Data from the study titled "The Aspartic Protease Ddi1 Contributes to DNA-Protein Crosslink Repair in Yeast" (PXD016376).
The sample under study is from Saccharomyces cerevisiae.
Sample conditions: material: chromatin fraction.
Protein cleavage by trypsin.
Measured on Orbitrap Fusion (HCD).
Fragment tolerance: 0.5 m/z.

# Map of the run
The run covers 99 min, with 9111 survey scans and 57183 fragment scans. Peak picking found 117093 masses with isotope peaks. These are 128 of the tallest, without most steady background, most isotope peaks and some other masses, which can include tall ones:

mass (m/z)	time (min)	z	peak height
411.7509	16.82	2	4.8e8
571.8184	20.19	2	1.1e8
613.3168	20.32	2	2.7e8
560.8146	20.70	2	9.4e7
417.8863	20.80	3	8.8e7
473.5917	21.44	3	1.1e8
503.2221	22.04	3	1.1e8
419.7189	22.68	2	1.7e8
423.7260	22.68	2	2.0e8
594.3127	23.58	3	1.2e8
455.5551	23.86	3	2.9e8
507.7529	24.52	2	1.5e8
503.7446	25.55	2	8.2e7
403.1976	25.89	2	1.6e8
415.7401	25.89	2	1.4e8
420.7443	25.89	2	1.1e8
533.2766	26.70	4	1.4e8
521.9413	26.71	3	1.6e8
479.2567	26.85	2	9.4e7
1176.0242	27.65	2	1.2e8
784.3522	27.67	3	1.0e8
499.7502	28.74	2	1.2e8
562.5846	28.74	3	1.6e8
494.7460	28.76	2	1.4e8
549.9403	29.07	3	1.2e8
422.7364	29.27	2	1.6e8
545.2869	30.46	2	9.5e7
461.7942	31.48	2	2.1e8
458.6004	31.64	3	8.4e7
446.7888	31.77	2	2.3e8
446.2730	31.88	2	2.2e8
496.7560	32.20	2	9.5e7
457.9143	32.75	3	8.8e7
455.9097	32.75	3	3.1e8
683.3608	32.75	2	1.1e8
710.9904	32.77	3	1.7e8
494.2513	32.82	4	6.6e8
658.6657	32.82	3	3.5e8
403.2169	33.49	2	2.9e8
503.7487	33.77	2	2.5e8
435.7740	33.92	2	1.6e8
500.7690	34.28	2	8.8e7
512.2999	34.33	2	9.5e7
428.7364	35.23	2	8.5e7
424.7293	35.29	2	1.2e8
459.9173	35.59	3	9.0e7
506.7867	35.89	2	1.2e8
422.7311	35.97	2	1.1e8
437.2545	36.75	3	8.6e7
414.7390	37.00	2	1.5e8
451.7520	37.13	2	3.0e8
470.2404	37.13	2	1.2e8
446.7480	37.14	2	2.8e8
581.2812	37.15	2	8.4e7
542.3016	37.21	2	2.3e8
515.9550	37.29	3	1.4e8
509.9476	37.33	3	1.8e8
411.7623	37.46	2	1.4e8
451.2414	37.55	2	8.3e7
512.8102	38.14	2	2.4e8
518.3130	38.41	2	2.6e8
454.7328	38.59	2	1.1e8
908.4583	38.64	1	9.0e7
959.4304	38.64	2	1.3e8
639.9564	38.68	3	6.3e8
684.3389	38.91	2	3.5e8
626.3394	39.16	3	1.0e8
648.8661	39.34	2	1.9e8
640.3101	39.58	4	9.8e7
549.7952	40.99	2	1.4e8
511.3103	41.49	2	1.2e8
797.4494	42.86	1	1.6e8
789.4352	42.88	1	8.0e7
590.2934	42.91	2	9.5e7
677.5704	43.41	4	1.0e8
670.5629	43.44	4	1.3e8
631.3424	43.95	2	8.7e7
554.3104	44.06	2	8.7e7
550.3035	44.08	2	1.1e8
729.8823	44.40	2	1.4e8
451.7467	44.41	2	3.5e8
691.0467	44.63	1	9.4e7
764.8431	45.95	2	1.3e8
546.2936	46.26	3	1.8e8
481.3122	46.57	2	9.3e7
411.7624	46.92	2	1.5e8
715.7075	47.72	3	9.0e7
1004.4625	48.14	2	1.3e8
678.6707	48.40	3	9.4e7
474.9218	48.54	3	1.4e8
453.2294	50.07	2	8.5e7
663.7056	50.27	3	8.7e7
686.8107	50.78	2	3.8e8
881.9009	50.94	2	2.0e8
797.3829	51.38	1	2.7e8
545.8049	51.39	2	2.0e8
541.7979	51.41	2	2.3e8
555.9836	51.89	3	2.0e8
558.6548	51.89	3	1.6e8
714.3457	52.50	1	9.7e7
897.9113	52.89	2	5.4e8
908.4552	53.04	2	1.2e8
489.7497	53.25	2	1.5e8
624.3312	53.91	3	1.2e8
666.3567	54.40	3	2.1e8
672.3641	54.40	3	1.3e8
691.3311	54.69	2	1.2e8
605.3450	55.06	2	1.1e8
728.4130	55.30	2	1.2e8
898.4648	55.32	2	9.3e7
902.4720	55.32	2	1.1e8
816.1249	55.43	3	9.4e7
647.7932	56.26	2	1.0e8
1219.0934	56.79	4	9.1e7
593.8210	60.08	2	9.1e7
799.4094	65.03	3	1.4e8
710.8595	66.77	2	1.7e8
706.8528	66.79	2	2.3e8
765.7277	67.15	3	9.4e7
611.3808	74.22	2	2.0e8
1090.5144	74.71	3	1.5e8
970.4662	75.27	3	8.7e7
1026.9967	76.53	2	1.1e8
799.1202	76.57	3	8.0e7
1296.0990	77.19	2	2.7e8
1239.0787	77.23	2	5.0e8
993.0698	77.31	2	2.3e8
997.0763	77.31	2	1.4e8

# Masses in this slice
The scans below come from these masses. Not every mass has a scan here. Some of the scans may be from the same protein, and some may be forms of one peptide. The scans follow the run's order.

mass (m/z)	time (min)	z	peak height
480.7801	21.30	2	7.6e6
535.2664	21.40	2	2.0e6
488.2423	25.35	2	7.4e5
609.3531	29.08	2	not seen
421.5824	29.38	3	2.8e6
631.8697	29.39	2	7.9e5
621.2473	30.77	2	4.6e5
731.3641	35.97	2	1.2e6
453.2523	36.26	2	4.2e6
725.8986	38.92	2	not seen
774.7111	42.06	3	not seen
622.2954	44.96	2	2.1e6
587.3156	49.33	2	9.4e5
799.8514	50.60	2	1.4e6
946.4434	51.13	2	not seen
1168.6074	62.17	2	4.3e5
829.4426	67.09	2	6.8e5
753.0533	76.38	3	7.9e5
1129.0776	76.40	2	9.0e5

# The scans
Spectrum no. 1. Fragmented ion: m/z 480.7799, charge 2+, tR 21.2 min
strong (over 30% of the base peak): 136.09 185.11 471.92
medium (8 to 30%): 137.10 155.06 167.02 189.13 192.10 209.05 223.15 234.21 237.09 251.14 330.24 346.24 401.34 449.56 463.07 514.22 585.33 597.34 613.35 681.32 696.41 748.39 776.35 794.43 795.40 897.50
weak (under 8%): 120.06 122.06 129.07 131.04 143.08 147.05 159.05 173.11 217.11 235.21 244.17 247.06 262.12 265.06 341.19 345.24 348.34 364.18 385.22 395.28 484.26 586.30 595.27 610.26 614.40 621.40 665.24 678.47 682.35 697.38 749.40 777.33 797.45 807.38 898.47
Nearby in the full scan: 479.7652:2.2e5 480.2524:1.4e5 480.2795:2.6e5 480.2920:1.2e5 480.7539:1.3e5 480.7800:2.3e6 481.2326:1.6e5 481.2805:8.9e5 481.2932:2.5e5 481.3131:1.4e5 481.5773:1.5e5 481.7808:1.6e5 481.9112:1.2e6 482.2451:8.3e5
Explained peaks: 136.09 is Imm-Y | 167.02 is y1-H2O | 185.11 is y1 | 262.12 is b2-H2O | 330.24 is y2-H2O | 341.19 is y5^2 | 471.92 is parent-H2O^2 | 514.22 is b4 | 585.33 is a5 | 595.27 is b5-H2O | 610.26 is y4 | 613.35 is b5 | 614.40 is b5 isotope | 681.32 is y5 | 682.35 is y5 isotope | 748.39 is a6 | 776.35 is b6 | 794.43 is y6
Peptide call: R[Label:13C(6)15N(4)]IAYVYR[Label:13C(6)15N(4)]
Est. probability: 0.95
Next best: -
Source protein: Large ribosomal subunit protein eL33A (RPL33A, P05744) (or a close relative)

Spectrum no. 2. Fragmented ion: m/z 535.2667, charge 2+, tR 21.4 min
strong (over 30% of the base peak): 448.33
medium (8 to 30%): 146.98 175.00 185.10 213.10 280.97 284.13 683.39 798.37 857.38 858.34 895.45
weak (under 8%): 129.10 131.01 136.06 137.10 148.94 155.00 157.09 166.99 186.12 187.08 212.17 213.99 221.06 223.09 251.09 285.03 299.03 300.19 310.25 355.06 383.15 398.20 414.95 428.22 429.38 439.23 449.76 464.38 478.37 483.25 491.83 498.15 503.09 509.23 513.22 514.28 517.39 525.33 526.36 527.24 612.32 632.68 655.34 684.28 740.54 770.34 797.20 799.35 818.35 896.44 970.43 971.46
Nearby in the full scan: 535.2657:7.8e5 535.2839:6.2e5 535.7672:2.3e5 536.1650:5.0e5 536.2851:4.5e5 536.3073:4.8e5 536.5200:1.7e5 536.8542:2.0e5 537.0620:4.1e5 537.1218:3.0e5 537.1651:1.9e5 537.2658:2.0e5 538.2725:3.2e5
Explained peaks: 137.10 is y1-H2O | 146.98 is a2 | 155.00 is y1 | 157.09 is b2-H2O | 175.00 is b2 | 212.17 is y2 | 398.20 is y4 | 448.33 is y9^2 | 513.22 is y5 | 514.28 is y5 isotope | 612.32 is y6 | 683.39 is y7 | 684.28 is y7 isotope | 798.37 is y8 | 799.35 is y8 isotope | 895.45 is y9 | 896.44 is y9 isotope
Peptide call: SSPDAVDSVGK[Label:13C(6)15N(2)]
Est. probability: 0.99
Next best: -
Source protein: Sterol O-acyltransferase 2 (ARE2, P53629)

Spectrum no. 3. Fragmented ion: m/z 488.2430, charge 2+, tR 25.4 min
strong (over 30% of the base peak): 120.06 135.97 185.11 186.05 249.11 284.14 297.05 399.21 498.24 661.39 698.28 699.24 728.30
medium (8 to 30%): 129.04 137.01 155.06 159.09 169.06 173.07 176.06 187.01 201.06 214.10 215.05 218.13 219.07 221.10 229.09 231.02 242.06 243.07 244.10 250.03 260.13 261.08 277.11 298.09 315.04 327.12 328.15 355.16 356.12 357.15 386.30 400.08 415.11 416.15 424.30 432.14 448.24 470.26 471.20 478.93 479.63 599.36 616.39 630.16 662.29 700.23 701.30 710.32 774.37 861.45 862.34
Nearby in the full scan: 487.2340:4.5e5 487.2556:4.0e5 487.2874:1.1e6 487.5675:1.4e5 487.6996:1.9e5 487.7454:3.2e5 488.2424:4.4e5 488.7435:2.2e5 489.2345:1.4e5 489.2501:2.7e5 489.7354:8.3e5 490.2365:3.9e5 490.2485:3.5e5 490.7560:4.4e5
Explained peaks: 135.97 is Imm-Y | 159.09 is a2 | 169.06 is b2-H2O | 185.11 is y1 | 284.14 is y2 | 297.05 is b3-H2O | 315.04 is b3 | 399.21 is y3 | 400.08 is y3 isotope | 498.24 is y4 | 661.39 is y5 | 662.29 is y5 isotope | 774.37 is b7-NH3
Peptide call: EGQYVDVR[Label:13C(6)15N(4)]
Est. probability: 0.99
Next best: -
Source protein: Large ribosomal subunit protein uL3m (MRPL9, P31334)

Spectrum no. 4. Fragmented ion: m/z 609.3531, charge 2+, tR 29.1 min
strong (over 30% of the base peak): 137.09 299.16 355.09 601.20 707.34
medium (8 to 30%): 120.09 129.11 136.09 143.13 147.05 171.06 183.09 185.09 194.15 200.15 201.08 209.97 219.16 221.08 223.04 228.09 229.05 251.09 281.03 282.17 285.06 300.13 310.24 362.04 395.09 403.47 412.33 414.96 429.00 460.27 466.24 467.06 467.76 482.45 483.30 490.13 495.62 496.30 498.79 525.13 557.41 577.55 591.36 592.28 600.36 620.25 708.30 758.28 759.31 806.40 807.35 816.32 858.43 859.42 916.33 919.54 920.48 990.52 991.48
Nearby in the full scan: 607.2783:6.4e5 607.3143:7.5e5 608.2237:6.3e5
Explained peaks: 185.09 is y1 | 200.15 is a2 | 228.09 is b2 | 299.16 is b3 | 412.33 is b4 | 460.27 is y9^2 | 466.24 is y5-NH3 | 483.30 is y5 | 600.36 is parent-H2O^2 | 601.20 is parent-NH3^2 | 620.25 is y6 | 707.34 is y7 | 806.40 is y8 | 807.35 is y8 isotope | 919.54 is y9 | 990.52 is y10
Peptide call: NLALVSHGGAIR[Label:13C(6)15N(4)]
Est. probability: 0.99
Next best: -
Source protein: Broad-specificity phosphatase YOR283W (YOR283W, Q12040)

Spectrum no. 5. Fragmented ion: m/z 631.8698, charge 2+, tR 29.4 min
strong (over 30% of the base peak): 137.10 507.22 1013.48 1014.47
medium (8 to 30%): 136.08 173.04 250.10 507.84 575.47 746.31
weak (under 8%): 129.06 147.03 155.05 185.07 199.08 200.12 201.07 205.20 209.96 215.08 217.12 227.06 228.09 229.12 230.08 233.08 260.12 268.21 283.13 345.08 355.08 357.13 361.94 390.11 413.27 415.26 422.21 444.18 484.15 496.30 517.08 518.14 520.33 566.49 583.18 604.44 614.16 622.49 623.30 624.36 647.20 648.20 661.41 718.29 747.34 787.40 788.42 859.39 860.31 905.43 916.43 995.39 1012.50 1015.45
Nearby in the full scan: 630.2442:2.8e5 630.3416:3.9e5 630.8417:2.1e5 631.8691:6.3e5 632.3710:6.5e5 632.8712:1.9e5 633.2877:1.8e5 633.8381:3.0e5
Explained peaks: 136.08 is Imm-Y | 137.10 is y1-H2O | 155.05 is y1 | 233.08 is b2-NH3 | 250.10 is b2 | 268.21 is y2 | 496.30 is y4 | 507.22 is y8^2 | 575.47 is y9^2 | 787.40 is y6 | 788.42 is y6 isotope | 916.43 is y7 | 1013.48 is y8 | 1014.47 is y8 isotope
Peptide call: LK[Label:13C(6)15N(2)]PEYQEVIK[Label:13C(6)15N(2)]
Est. probability: 0.99
Next best: -
Source protein: Squalene synthase ERG9 (ERG9, P29704)

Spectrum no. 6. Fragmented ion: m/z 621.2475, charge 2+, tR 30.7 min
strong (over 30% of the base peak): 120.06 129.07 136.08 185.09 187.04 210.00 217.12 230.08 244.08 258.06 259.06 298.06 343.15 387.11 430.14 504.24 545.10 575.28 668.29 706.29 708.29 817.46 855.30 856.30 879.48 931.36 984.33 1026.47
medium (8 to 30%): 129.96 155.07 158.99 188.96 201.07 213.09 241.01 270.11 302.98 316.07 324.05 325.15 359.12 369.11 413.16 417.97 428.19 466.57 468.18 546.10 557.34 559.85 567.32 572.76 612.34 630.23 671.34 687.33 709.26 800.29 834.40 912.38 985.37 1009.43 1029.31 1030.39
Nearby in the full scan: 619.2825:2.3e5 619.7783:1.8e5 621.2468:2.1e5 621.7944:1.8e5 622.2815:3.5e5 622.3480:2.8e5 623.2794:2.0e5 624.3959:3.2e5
Explained peaks: 120.06 is Imm-F | 129.07 is b2 | 136.08 is Imm-Y | 155.07 is y1 | 230.08 is a3 | 258.06 is b3 | 270.11 is y2 | 359.12 is a4 | 369.11 is b4-H2O | 387.11 is b4 | 413.16 is y3-NH3 | 428.19 is y6^2 | 430.14 is y3 | 545.10 is y4 | 546.10 is y4 isotope | 557.34 is y8^2 | 612.34 is parent-H2O^2 | 708.29 is y5 | 709.26 is y5 isotope | 855.30 is y6 | 856.30 is y6 isotope | 984.33 is y7 | 985.37 is y7 isotope
Peptide call: AGEEFYDC[Carbamidomethyl]DK[Label:13C(6)15N(2)]
Est. probability: 0.99
Next best: -
Source protein: DNA mismatch repair protein MSH6 (MSH6, Q03834)

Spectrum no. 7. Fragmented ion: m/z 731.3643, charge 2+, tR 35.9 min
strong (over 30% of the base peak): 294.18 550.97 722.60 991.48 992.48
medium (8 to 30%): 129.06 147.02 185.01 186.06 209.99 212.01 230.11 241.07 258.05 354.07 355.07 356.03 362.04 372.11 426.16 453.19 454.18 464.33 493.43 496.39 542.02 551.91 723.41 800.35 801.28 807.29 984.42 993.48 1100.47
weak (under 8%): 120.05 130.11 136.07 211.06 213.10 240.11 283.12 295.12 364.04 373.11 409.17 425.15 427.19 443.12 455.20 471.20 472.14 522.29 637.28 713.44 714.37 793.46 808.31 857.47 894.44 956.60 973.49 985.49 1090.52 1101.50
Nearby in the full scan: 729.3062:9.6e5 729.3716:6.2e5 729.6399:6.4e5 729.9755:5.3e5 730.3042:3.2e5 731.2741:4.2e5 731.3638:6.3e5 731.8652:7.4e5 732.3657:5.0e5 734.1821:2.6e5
Explained peaks: 136.07 is Imm-Y | 185.01 is y1 | 230.11 is a2 | 240.11 is b2-H2O | 241.07 is b2-NH3 | 258.05 is b2 | 354.07 is b3-H2O | 355.07 is b3-NH3 or y3 | 372.11 is b3 | 373.11 is b3 isotope | 425.15 is y4-NH3 | 443.12 is a4 | 453.19 is b4-H2O | 471.20 is b4 | 496.39 is y9^2 | 722.60 is parent-H2O^2 | 793.46 is y7 | 894.44 is y8 | 973.49 is y9-H2O | 991.48 is y9 | 992.48 is y9 isotope
Peptide call: QENVPTSYTSGLR[Label:13C(6)15N(4)]
Est. probability: 0.99
Next best: -
Source protein: Broad-specificity phosphatase YOR283W (YOR283W, Q12040)

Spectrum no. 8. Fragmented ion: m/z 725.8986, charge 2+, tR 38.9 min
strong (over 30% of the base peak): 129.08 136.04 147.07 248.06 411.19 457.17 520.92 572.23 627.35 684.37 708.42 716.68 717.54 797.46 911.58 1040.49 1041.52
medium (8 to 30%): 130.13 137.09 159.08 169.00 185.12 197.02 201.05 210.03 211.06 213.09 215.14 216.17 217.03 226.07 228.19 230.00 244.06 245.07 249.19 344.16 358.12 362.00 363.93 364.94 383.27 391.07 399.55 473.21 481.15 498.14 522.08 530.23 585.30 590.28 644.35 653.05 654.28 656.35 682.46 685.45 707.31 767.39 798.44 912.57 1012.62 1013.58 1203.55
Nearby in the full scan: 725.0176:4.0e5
Explained peaks: 129.08 is y1-H2O | 136.04 is Imm-Y | 147.07 is y1 | 215.14 is a2 | 248.06 is y2 | 411.19 is y3 | 520.92 is b9^2 | 654.28 is y5 | 656.35 is a6 | 684.37 is b6 | 685.45 is b6 isotope | 716.68 is parent-H2O^2 | 767.39 is y6 | 797.46 is b7 | 798.44 is b7 isotope | 1040.49 is b9 | 1041.52 is b9 isotope | 1203.55 is b10
Peptide call: ELKGQKLQDYTK
Est. probability: 0.90
Next best: -
Source protein: Protein ARG5,6, mitochondrial (ARG5,6, Q01217)

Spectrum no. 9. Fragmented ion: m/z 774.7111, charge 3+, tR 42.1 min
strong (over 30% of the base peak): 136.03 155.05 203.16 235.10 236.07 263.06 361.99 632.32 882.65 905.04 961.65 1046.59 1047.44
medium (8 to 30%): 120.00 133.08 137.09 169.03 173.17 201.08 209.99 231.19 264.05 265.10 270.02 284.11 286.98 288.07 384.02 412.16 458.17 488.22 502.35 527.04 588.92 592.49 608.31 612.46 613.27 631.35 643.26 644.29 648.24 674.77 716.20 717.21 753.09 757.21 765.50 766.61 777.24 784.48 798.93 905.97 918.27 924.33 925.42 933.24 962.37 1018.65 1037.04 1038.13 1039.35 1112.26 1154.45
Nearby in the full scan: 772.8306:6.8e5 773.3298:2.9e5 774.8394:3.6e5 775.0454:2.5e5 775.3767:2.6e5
Explained peaks: 155.05 is y1 | 203.16 is a2 | 231.19 is b2 | 288.07 is b3 | 412.16 is y3 | 527.04 is b9^2 | 757.21 is b7 | 905.04 is y14^2 | 961.65 is y15^2 | 1046.59 is y17^2 | 1112.26 is y18^2
Peptide call: VMGLINER[Label:13C(6)15N(4)]EQELDMQNEQK[Label:13C(6)15N(2)]
Est. probability: 0.99
Next best: -
Source protein: U3 small nucleolar RNA-associated protein 6 (UTP6, Q02354)

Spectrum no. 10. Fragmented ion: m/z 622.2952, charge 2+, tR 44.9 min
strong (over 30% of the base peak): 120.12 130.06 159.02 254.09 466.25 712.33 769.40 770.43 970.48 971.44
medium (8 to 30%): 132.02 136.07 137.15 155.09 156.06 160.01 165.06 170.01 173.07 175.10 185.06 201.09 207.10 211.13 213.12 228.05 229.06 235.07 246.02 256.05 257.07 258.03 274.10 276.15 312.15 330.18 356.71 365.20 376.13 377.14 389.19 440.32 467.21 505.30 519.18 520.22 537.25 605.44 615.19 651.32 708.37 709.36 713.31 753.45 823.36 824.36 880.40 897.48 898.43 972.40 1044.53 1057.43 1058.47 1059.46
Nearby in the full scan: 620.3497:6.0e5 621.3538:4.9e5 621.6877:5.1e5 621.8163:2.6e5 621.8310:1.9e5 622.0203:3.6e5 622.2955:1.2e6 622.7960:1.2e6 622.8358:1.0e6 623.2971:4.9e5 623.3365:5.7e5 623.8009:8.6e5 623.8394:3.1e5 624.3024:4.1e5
Explained peaks: 120.12 is Imm-F | 137.15 is y1-H2O | 155.09 is y1 | 246.02 is a2 | 254.09 is y2 | 256.05 is b2-H2O | 274.10 is b2 | 466.25 is y4 | 467.21 is y4 isotope | 537.25 is y5 | 651.32 is y6 | 708.37 is y7 | 709.36 is y7 isotope | 823.36 is y8 | 824.36 is y8 isotope | 970.48 is y9 | 1057.43 is y10
Peptide call: WSFDGNAPDVK[Label:13C(6)15N(2)]
Est. probability: 0.99
Next best: -
Source protein: Squalene synthase ERG9 (ERG9, P29704)

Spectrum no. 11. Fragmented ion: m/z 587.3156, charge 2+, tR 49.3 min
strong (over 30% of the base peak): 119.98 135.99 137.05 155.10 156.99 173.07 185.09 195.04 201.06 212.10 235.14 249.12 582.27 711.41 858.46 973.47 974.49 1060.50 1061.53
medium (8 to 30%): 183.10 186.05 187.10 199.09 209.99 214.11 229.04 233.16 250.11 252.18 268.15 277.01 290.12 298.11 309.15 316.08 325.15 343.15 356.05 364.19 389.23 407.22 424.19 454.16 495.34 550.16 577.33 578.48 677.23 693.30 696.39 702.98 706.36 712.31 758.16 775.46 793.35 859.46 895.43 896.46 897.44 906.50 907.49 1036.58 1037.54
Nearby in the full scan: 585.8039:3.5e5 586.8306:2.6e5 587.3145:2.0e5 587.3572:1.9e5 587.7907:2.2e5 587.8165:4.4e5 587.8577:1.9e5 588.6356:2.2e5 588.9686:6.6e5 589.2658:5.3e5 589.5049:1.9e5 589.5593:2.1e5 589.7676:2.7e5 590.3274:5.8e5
Explained peaks: 119.98 is Imm-F | 155.10 is y1 | 173.07 is a2 | 183.10 is b2-H2O | 195.04 is y2-NH3 | 201.06 is b2 | 212.10 is y2 | 298.11 is b3-H2O | 316.08 is b3 | 325.15 is y3 | 495.34 is y5 | 578.48 is parent-H2O^2 | 582.27 is y6 | 711.41 is y7 | 712.31 is y7 isotope | 858.46 is y8 | 859.46 is y8 isotope | 973.47 is y9 | 974.49 is y9 isotope | 1060.50 is y10 | 1061.53 is y10 isotope
Peptide call: ISDFESGLLGK[Label:13C(6)15N(2)]
Est. probability: 0.99
Next best: -
Source protein: ERAD-associated E3 ubiquitin-protein ligase component HRD3 (HRD3, Q05787)

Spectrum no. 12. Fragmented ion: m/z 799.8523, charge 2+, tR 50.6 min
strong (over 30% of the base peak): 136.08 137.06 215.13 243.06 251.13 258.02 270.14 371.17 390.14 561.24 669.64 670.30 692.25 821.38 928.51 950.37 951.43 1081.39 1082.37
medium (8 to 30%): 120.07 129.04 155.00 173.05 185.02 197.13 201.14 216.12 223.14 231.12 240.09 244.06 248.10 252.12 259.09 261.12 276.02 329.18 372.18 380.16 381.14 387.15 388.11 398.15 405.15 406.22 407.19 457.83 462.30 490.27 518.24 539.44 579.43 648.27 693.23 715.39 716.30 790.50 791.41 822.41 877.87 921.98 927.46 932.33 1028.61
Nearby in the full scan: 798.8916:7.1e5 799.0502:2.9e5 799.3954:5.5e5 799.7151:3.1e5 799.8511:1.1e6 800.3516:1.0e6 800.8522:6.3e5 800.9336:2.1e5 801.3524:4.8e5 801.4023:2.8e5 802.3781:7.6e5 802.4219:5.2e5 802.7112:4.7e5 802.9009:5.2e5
Explained peaks: 120.07 is Imm-F | 136.08 is Imm-Y | 155.00 is y1 | 215.13 is a2 | 243.06 is b2 | 270.14 is y2 | 371.17 is b3 | 372.18 is b3 isotope | 380.16 is y3-H2O | 398.15 is y3 | 490.27 is a4 | 518.24 is b4 | 561.24 is y4 | 692.25 is y5 | 693.23 is y5 isotope | 821.38 is y6 | 822.41 is y6 isotope | 932.33 is y7-H2O | 950.37 is y7 | 951.43 is y7 isotope | 1081.39 is y8 | 1082.37 is y8 isotope
Peptide call: IEQFMEEMYQDK[Label:13C(6)15N(2)]
Est. probability: 0.99
Next best: -
Source protein: Squalene synthase ERG9 (ERG9, P29704)

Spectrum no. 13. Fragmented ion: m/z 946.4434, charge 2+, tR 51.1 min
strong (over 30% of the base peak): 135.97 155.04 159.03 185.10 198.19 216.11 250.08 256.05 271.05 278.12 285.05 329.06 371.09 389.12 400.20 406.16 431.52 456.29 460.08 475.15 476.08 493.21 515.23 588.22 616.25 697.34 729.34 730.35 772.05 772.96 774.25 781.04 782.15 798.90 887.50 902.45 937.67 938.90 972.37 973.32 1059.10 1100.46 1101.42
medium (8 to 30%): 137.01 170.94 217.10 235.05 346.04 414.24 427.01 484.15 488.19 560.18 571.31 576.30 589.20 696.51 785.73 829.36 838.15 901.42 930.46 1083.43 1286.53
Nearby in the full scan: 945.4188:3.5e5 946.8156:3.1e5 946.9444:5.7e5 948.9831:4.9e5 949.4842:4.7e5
Explained peaks: 135.97 is Imm-Y | 159.03 is Imm-W | 185.10 is y1 | 250.08 is a2 | 278.12 is b2 | 389.12 is b3-NH3 | 400.20 is y3 | 406.16 is b3 | 475.15 is b4-H2O | 476.08 is b4-H2O isotope | 493.21 is b4 | 515.23 is y4 | 588.22 is b5-H2O | 616.25 is y5 | 729.34 is y6 | 730.35 is y6 isotope | 937.67 is parent-H2O^2 | 972.37 is y8 | 973.32 is y8 isotope | 1083.43 is y9-NH3 | 1100.46 is y9 | 1101.42 is y9 isotope | 1286.53 is y10
Peptide call: NYQSIWQNEITDSQR[Label:13C(6)15N(4)]
Est. probability: 0.99
Next best: -
Source protein: ERAD-associated E3 ubiquitin-protein ligase component HRD3 (HRD3, Q05787)

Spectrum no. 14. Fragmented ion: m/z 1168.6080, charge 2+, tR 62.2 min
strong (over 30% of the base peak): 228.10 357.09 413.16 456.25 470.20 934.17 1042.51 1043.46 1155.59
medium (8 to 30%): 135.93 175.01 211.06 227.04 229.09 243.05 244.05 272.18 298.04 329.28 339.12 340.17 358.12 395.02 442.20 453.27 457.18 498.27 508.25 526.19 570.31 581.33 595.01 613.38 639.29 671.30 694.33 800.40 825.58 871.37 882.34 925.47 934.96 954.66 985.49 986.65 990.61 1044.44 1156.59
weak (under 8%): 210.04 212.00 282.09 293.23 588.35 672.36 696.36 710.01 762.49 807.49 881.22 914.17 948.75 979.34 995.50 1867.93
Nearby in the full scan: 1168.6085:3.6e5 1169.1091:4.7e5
Explained peaks: 175.01 is y1 | 210.04 is b2-H2O | 211.06 is b2-NH3 | 228.10 is b2 | 329.28 is a3 | 339.12 is b3-H2O | 340.17 is b3-NH3 | 357.09 is b3 | 358.12 is b3 isotope | 442.20 is a4 | 453.27 is b4-NH3 | 456.25 is y4 | 457.18 is y4 isotope | 470.20 is b4 | 570.31 is y5 | 671.30 is y6 | 672.36 is y6 isotope | 696.36 is b6 | 800.40 is y7 | 871.37 is y8 | 882.34 is b8 | 934.17 is y18^2 | 985.49 is y9 | 986.65 is y9 isotope | 990.61 is y19^2 | 995.50 is b9 | 1042.51 is y10 | 1043.46 is y10 isotope | 1155.59 is y11 | 1156.59 is y11 isotope
Peptide call: LNELPEADISVLGNAETNPALR
Est. probability: 0.99
Next best: -
Source protein: U3 small nucleolar RNA-associated protein 6 (UTP6, Q02354)

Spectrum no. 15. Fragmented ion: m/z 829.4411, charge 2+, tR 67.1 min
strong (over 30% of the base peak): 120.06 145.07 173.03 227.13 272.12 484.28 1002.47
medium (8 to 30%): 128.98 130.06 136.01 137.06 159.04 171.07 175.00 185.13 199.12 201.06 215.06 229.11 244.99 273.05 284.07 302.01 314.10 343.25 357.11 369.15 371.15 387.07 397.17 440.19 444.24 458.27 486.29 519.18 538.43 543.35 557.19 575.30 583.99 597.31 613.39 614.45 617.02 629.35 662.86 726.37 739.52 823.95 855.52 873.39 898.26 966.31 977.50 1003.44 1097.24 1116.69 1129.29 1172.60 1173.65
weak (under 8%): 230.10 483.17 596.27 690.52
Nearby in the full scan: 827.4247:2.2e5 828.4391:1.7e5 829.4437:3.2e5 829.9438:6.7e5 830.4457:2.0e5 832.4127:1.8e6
Explained peaks: 120.06 is Imm-F | 145.07 is a2 | 173.03 is b2 | 272.12 is b3 | 284.07 is y2 | 343.25 is a4 | 371.15 is b4 | 397.17 is y3 | 458.27 is a5 | 484.28 is y4 | 486.29 is b5 | 543.35 is b6 | 597.31 is y5 | 726.37 is y6 | 855.52 is y7 | 1002.47 is y8 | 1003.44 is y8 isotope | 1172.60 is y10 | 1173.65 is y10 isotope
Peptide call: TAVVDGIFEEISLEK[Label:13C(6)15N(2)]
Est. probability: 0.99
Next best: -
Source protein: Peroxiredoxin TSA2 (TSA2, Q04120)

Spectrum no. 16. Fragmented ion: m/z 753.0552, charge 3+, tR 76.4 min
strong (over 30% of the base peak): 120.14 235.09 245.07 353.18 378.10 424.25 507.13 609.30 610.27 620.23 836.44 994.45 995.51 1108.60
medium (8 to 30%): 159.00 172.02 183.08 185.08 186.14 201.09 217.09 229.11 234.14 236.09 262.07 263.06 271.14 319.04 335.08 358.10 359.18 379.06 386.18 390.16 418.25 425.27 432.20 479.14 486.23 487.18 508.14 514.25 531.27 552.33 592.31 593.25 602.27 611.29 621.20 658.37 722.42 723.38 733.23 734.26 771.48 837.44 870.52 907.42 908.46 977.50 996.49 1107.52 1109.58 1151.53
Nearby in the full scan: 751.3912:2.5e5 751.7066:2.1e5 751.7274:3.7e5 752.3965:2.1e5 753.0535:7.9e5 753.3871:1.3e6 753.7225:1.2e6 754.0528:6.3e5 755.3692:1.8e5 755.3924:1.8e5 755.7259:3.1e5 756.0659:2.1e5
Explained peaks: 120.14 is Imm-F | 185.08 is y1 | 235.09 is a2 | 245.07 is b2-H2O | 263.06 is b2 | 353.18 is y3 | 378.10 is b3 | 424.25 is y4 | 425.27 is y4 isotope | 479.14 is a4 | 507.13 is b4 | 552.33 is y5 | 602.27 is b5-H2O | 609.30 is y6 | 610.27 is y6 isotope | 620.23 is b5 | 722.42 is y7 | 733.23 is b6 | 836.44 is y8 | 837.44 is y8 isotope | 907.42 is y9 | 908.46 is b17-H2O^2 | 977.50 is y10-NH3 | 994.45 is y10 | 1107.52 is y11
Peptide call: DFDEIIFGNVLSANLGQAPAR[Label:13C(6)15N(4)]
Est. probability: 0.99
Next best: -
Source protein: Acetyl-CoA acetyltransferase (ERG10, P41338)

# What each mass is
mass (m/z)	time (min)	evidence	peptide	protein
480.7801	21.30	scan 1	R[Label:13C(6)15N(4)]IAYVYR[Label:13C(6)15N(4)]	RPL33A (or a close relative)
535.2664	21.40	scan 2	SSPDAVDSVGK[Label:13C(6)15N(2)]	ARE2
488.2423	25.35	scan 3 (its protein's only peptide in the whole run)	EGQYVDVR[Label:13C(6)15N(4)]	MRPL9 (rests on one peptide)
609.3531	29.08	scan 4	NLALVSHGGAIR[Label:13C(6)15N(4)]	YOR283W
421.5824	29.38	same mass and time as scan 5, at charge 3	LK[Label:13C(6)15N(2)]PEYQEVIK[Label:13C(6)15N(2)]	ERG9
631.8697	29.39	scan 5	LK[Label:13C(6)15N(2)]PEYQEVIK[Label:13C(6)15N(2)]	ERG9
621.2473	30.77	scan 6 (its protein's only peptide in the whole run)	AGEEFYDC[Carbamidomethyl]DK[Label:13C(6)15N(2)]	MSH6 (rests on one peptide)
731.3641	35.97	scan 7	QENVPTSYTSGLR[Label:13C(6)15N(4)]	YOR283W
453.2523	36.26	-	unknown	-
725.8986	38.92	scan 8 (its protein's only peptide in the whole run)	ELKGQKLQDYTK	ARG5,6 (rests on one peptide)
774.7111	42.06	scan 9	VMGLINER[Label:13C(6)15N(4)]EQELDMQNEQK[Label:13C(6)15N(2)]	UTP6
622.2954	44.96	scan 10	WSFDGNAPDVK[Label:13C(6)15N(2)]	ERG9
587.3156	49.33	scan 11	ISDFESGLLGK[Label:13C(6)15N(2)]	HRD3
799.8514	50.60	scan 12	IEQFMEEMYQDK[Label:13C(6)15N(2)]	ERG9
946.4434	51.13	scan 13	NYQSIWQNEITDSQR[Label:13C(6)15N(4)]	HRD3
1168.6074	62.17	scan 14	LNELPEADISVLGNAETNPALR	UTP6
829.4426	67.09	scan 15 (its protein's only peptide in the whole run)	TAVVDGIFEEISLEK[Label:13C(6)15N(2)]	TSA2 (rests on one peptide)
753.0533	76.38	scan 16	DFDEIIFGNVLSANLGQAPAR[Label:13C(6)15N(4)]	ERG10
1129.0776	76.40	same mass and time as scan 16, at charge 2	DFDEIIFGNVLSANLGQAPAR[Label:13C(6)15N(4)]	ERG10

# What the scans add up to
- Scans 4 and 7: 2 peptides of Broad-specificity phosphatase YOR283W (YOR283W, Q12040). These scans cover residues 89-101 and 160-171 of its 230 residues.
- Scans 5, 10 and 12: 3 peptides of Squalene synthase ERG9 (ERG9, P29704). These scans cover residues 108-118, 136-145 and 373-384 of its 444 residues.
- Scans 9 and 14: 2 peptides of U3 small nucleolar RNA-associated protein 6 (UTP6, Q02354). These scans cover residues 202-220 and 245-266 of its 440 residues.
- Scans 11 and 13: 2 peptides of ERAD-associated E3 ubiquitin-protein ligase component HRD3 (HRD3, Q05787). These scans cover residues 73-87 and 244-254 of its 833 residues.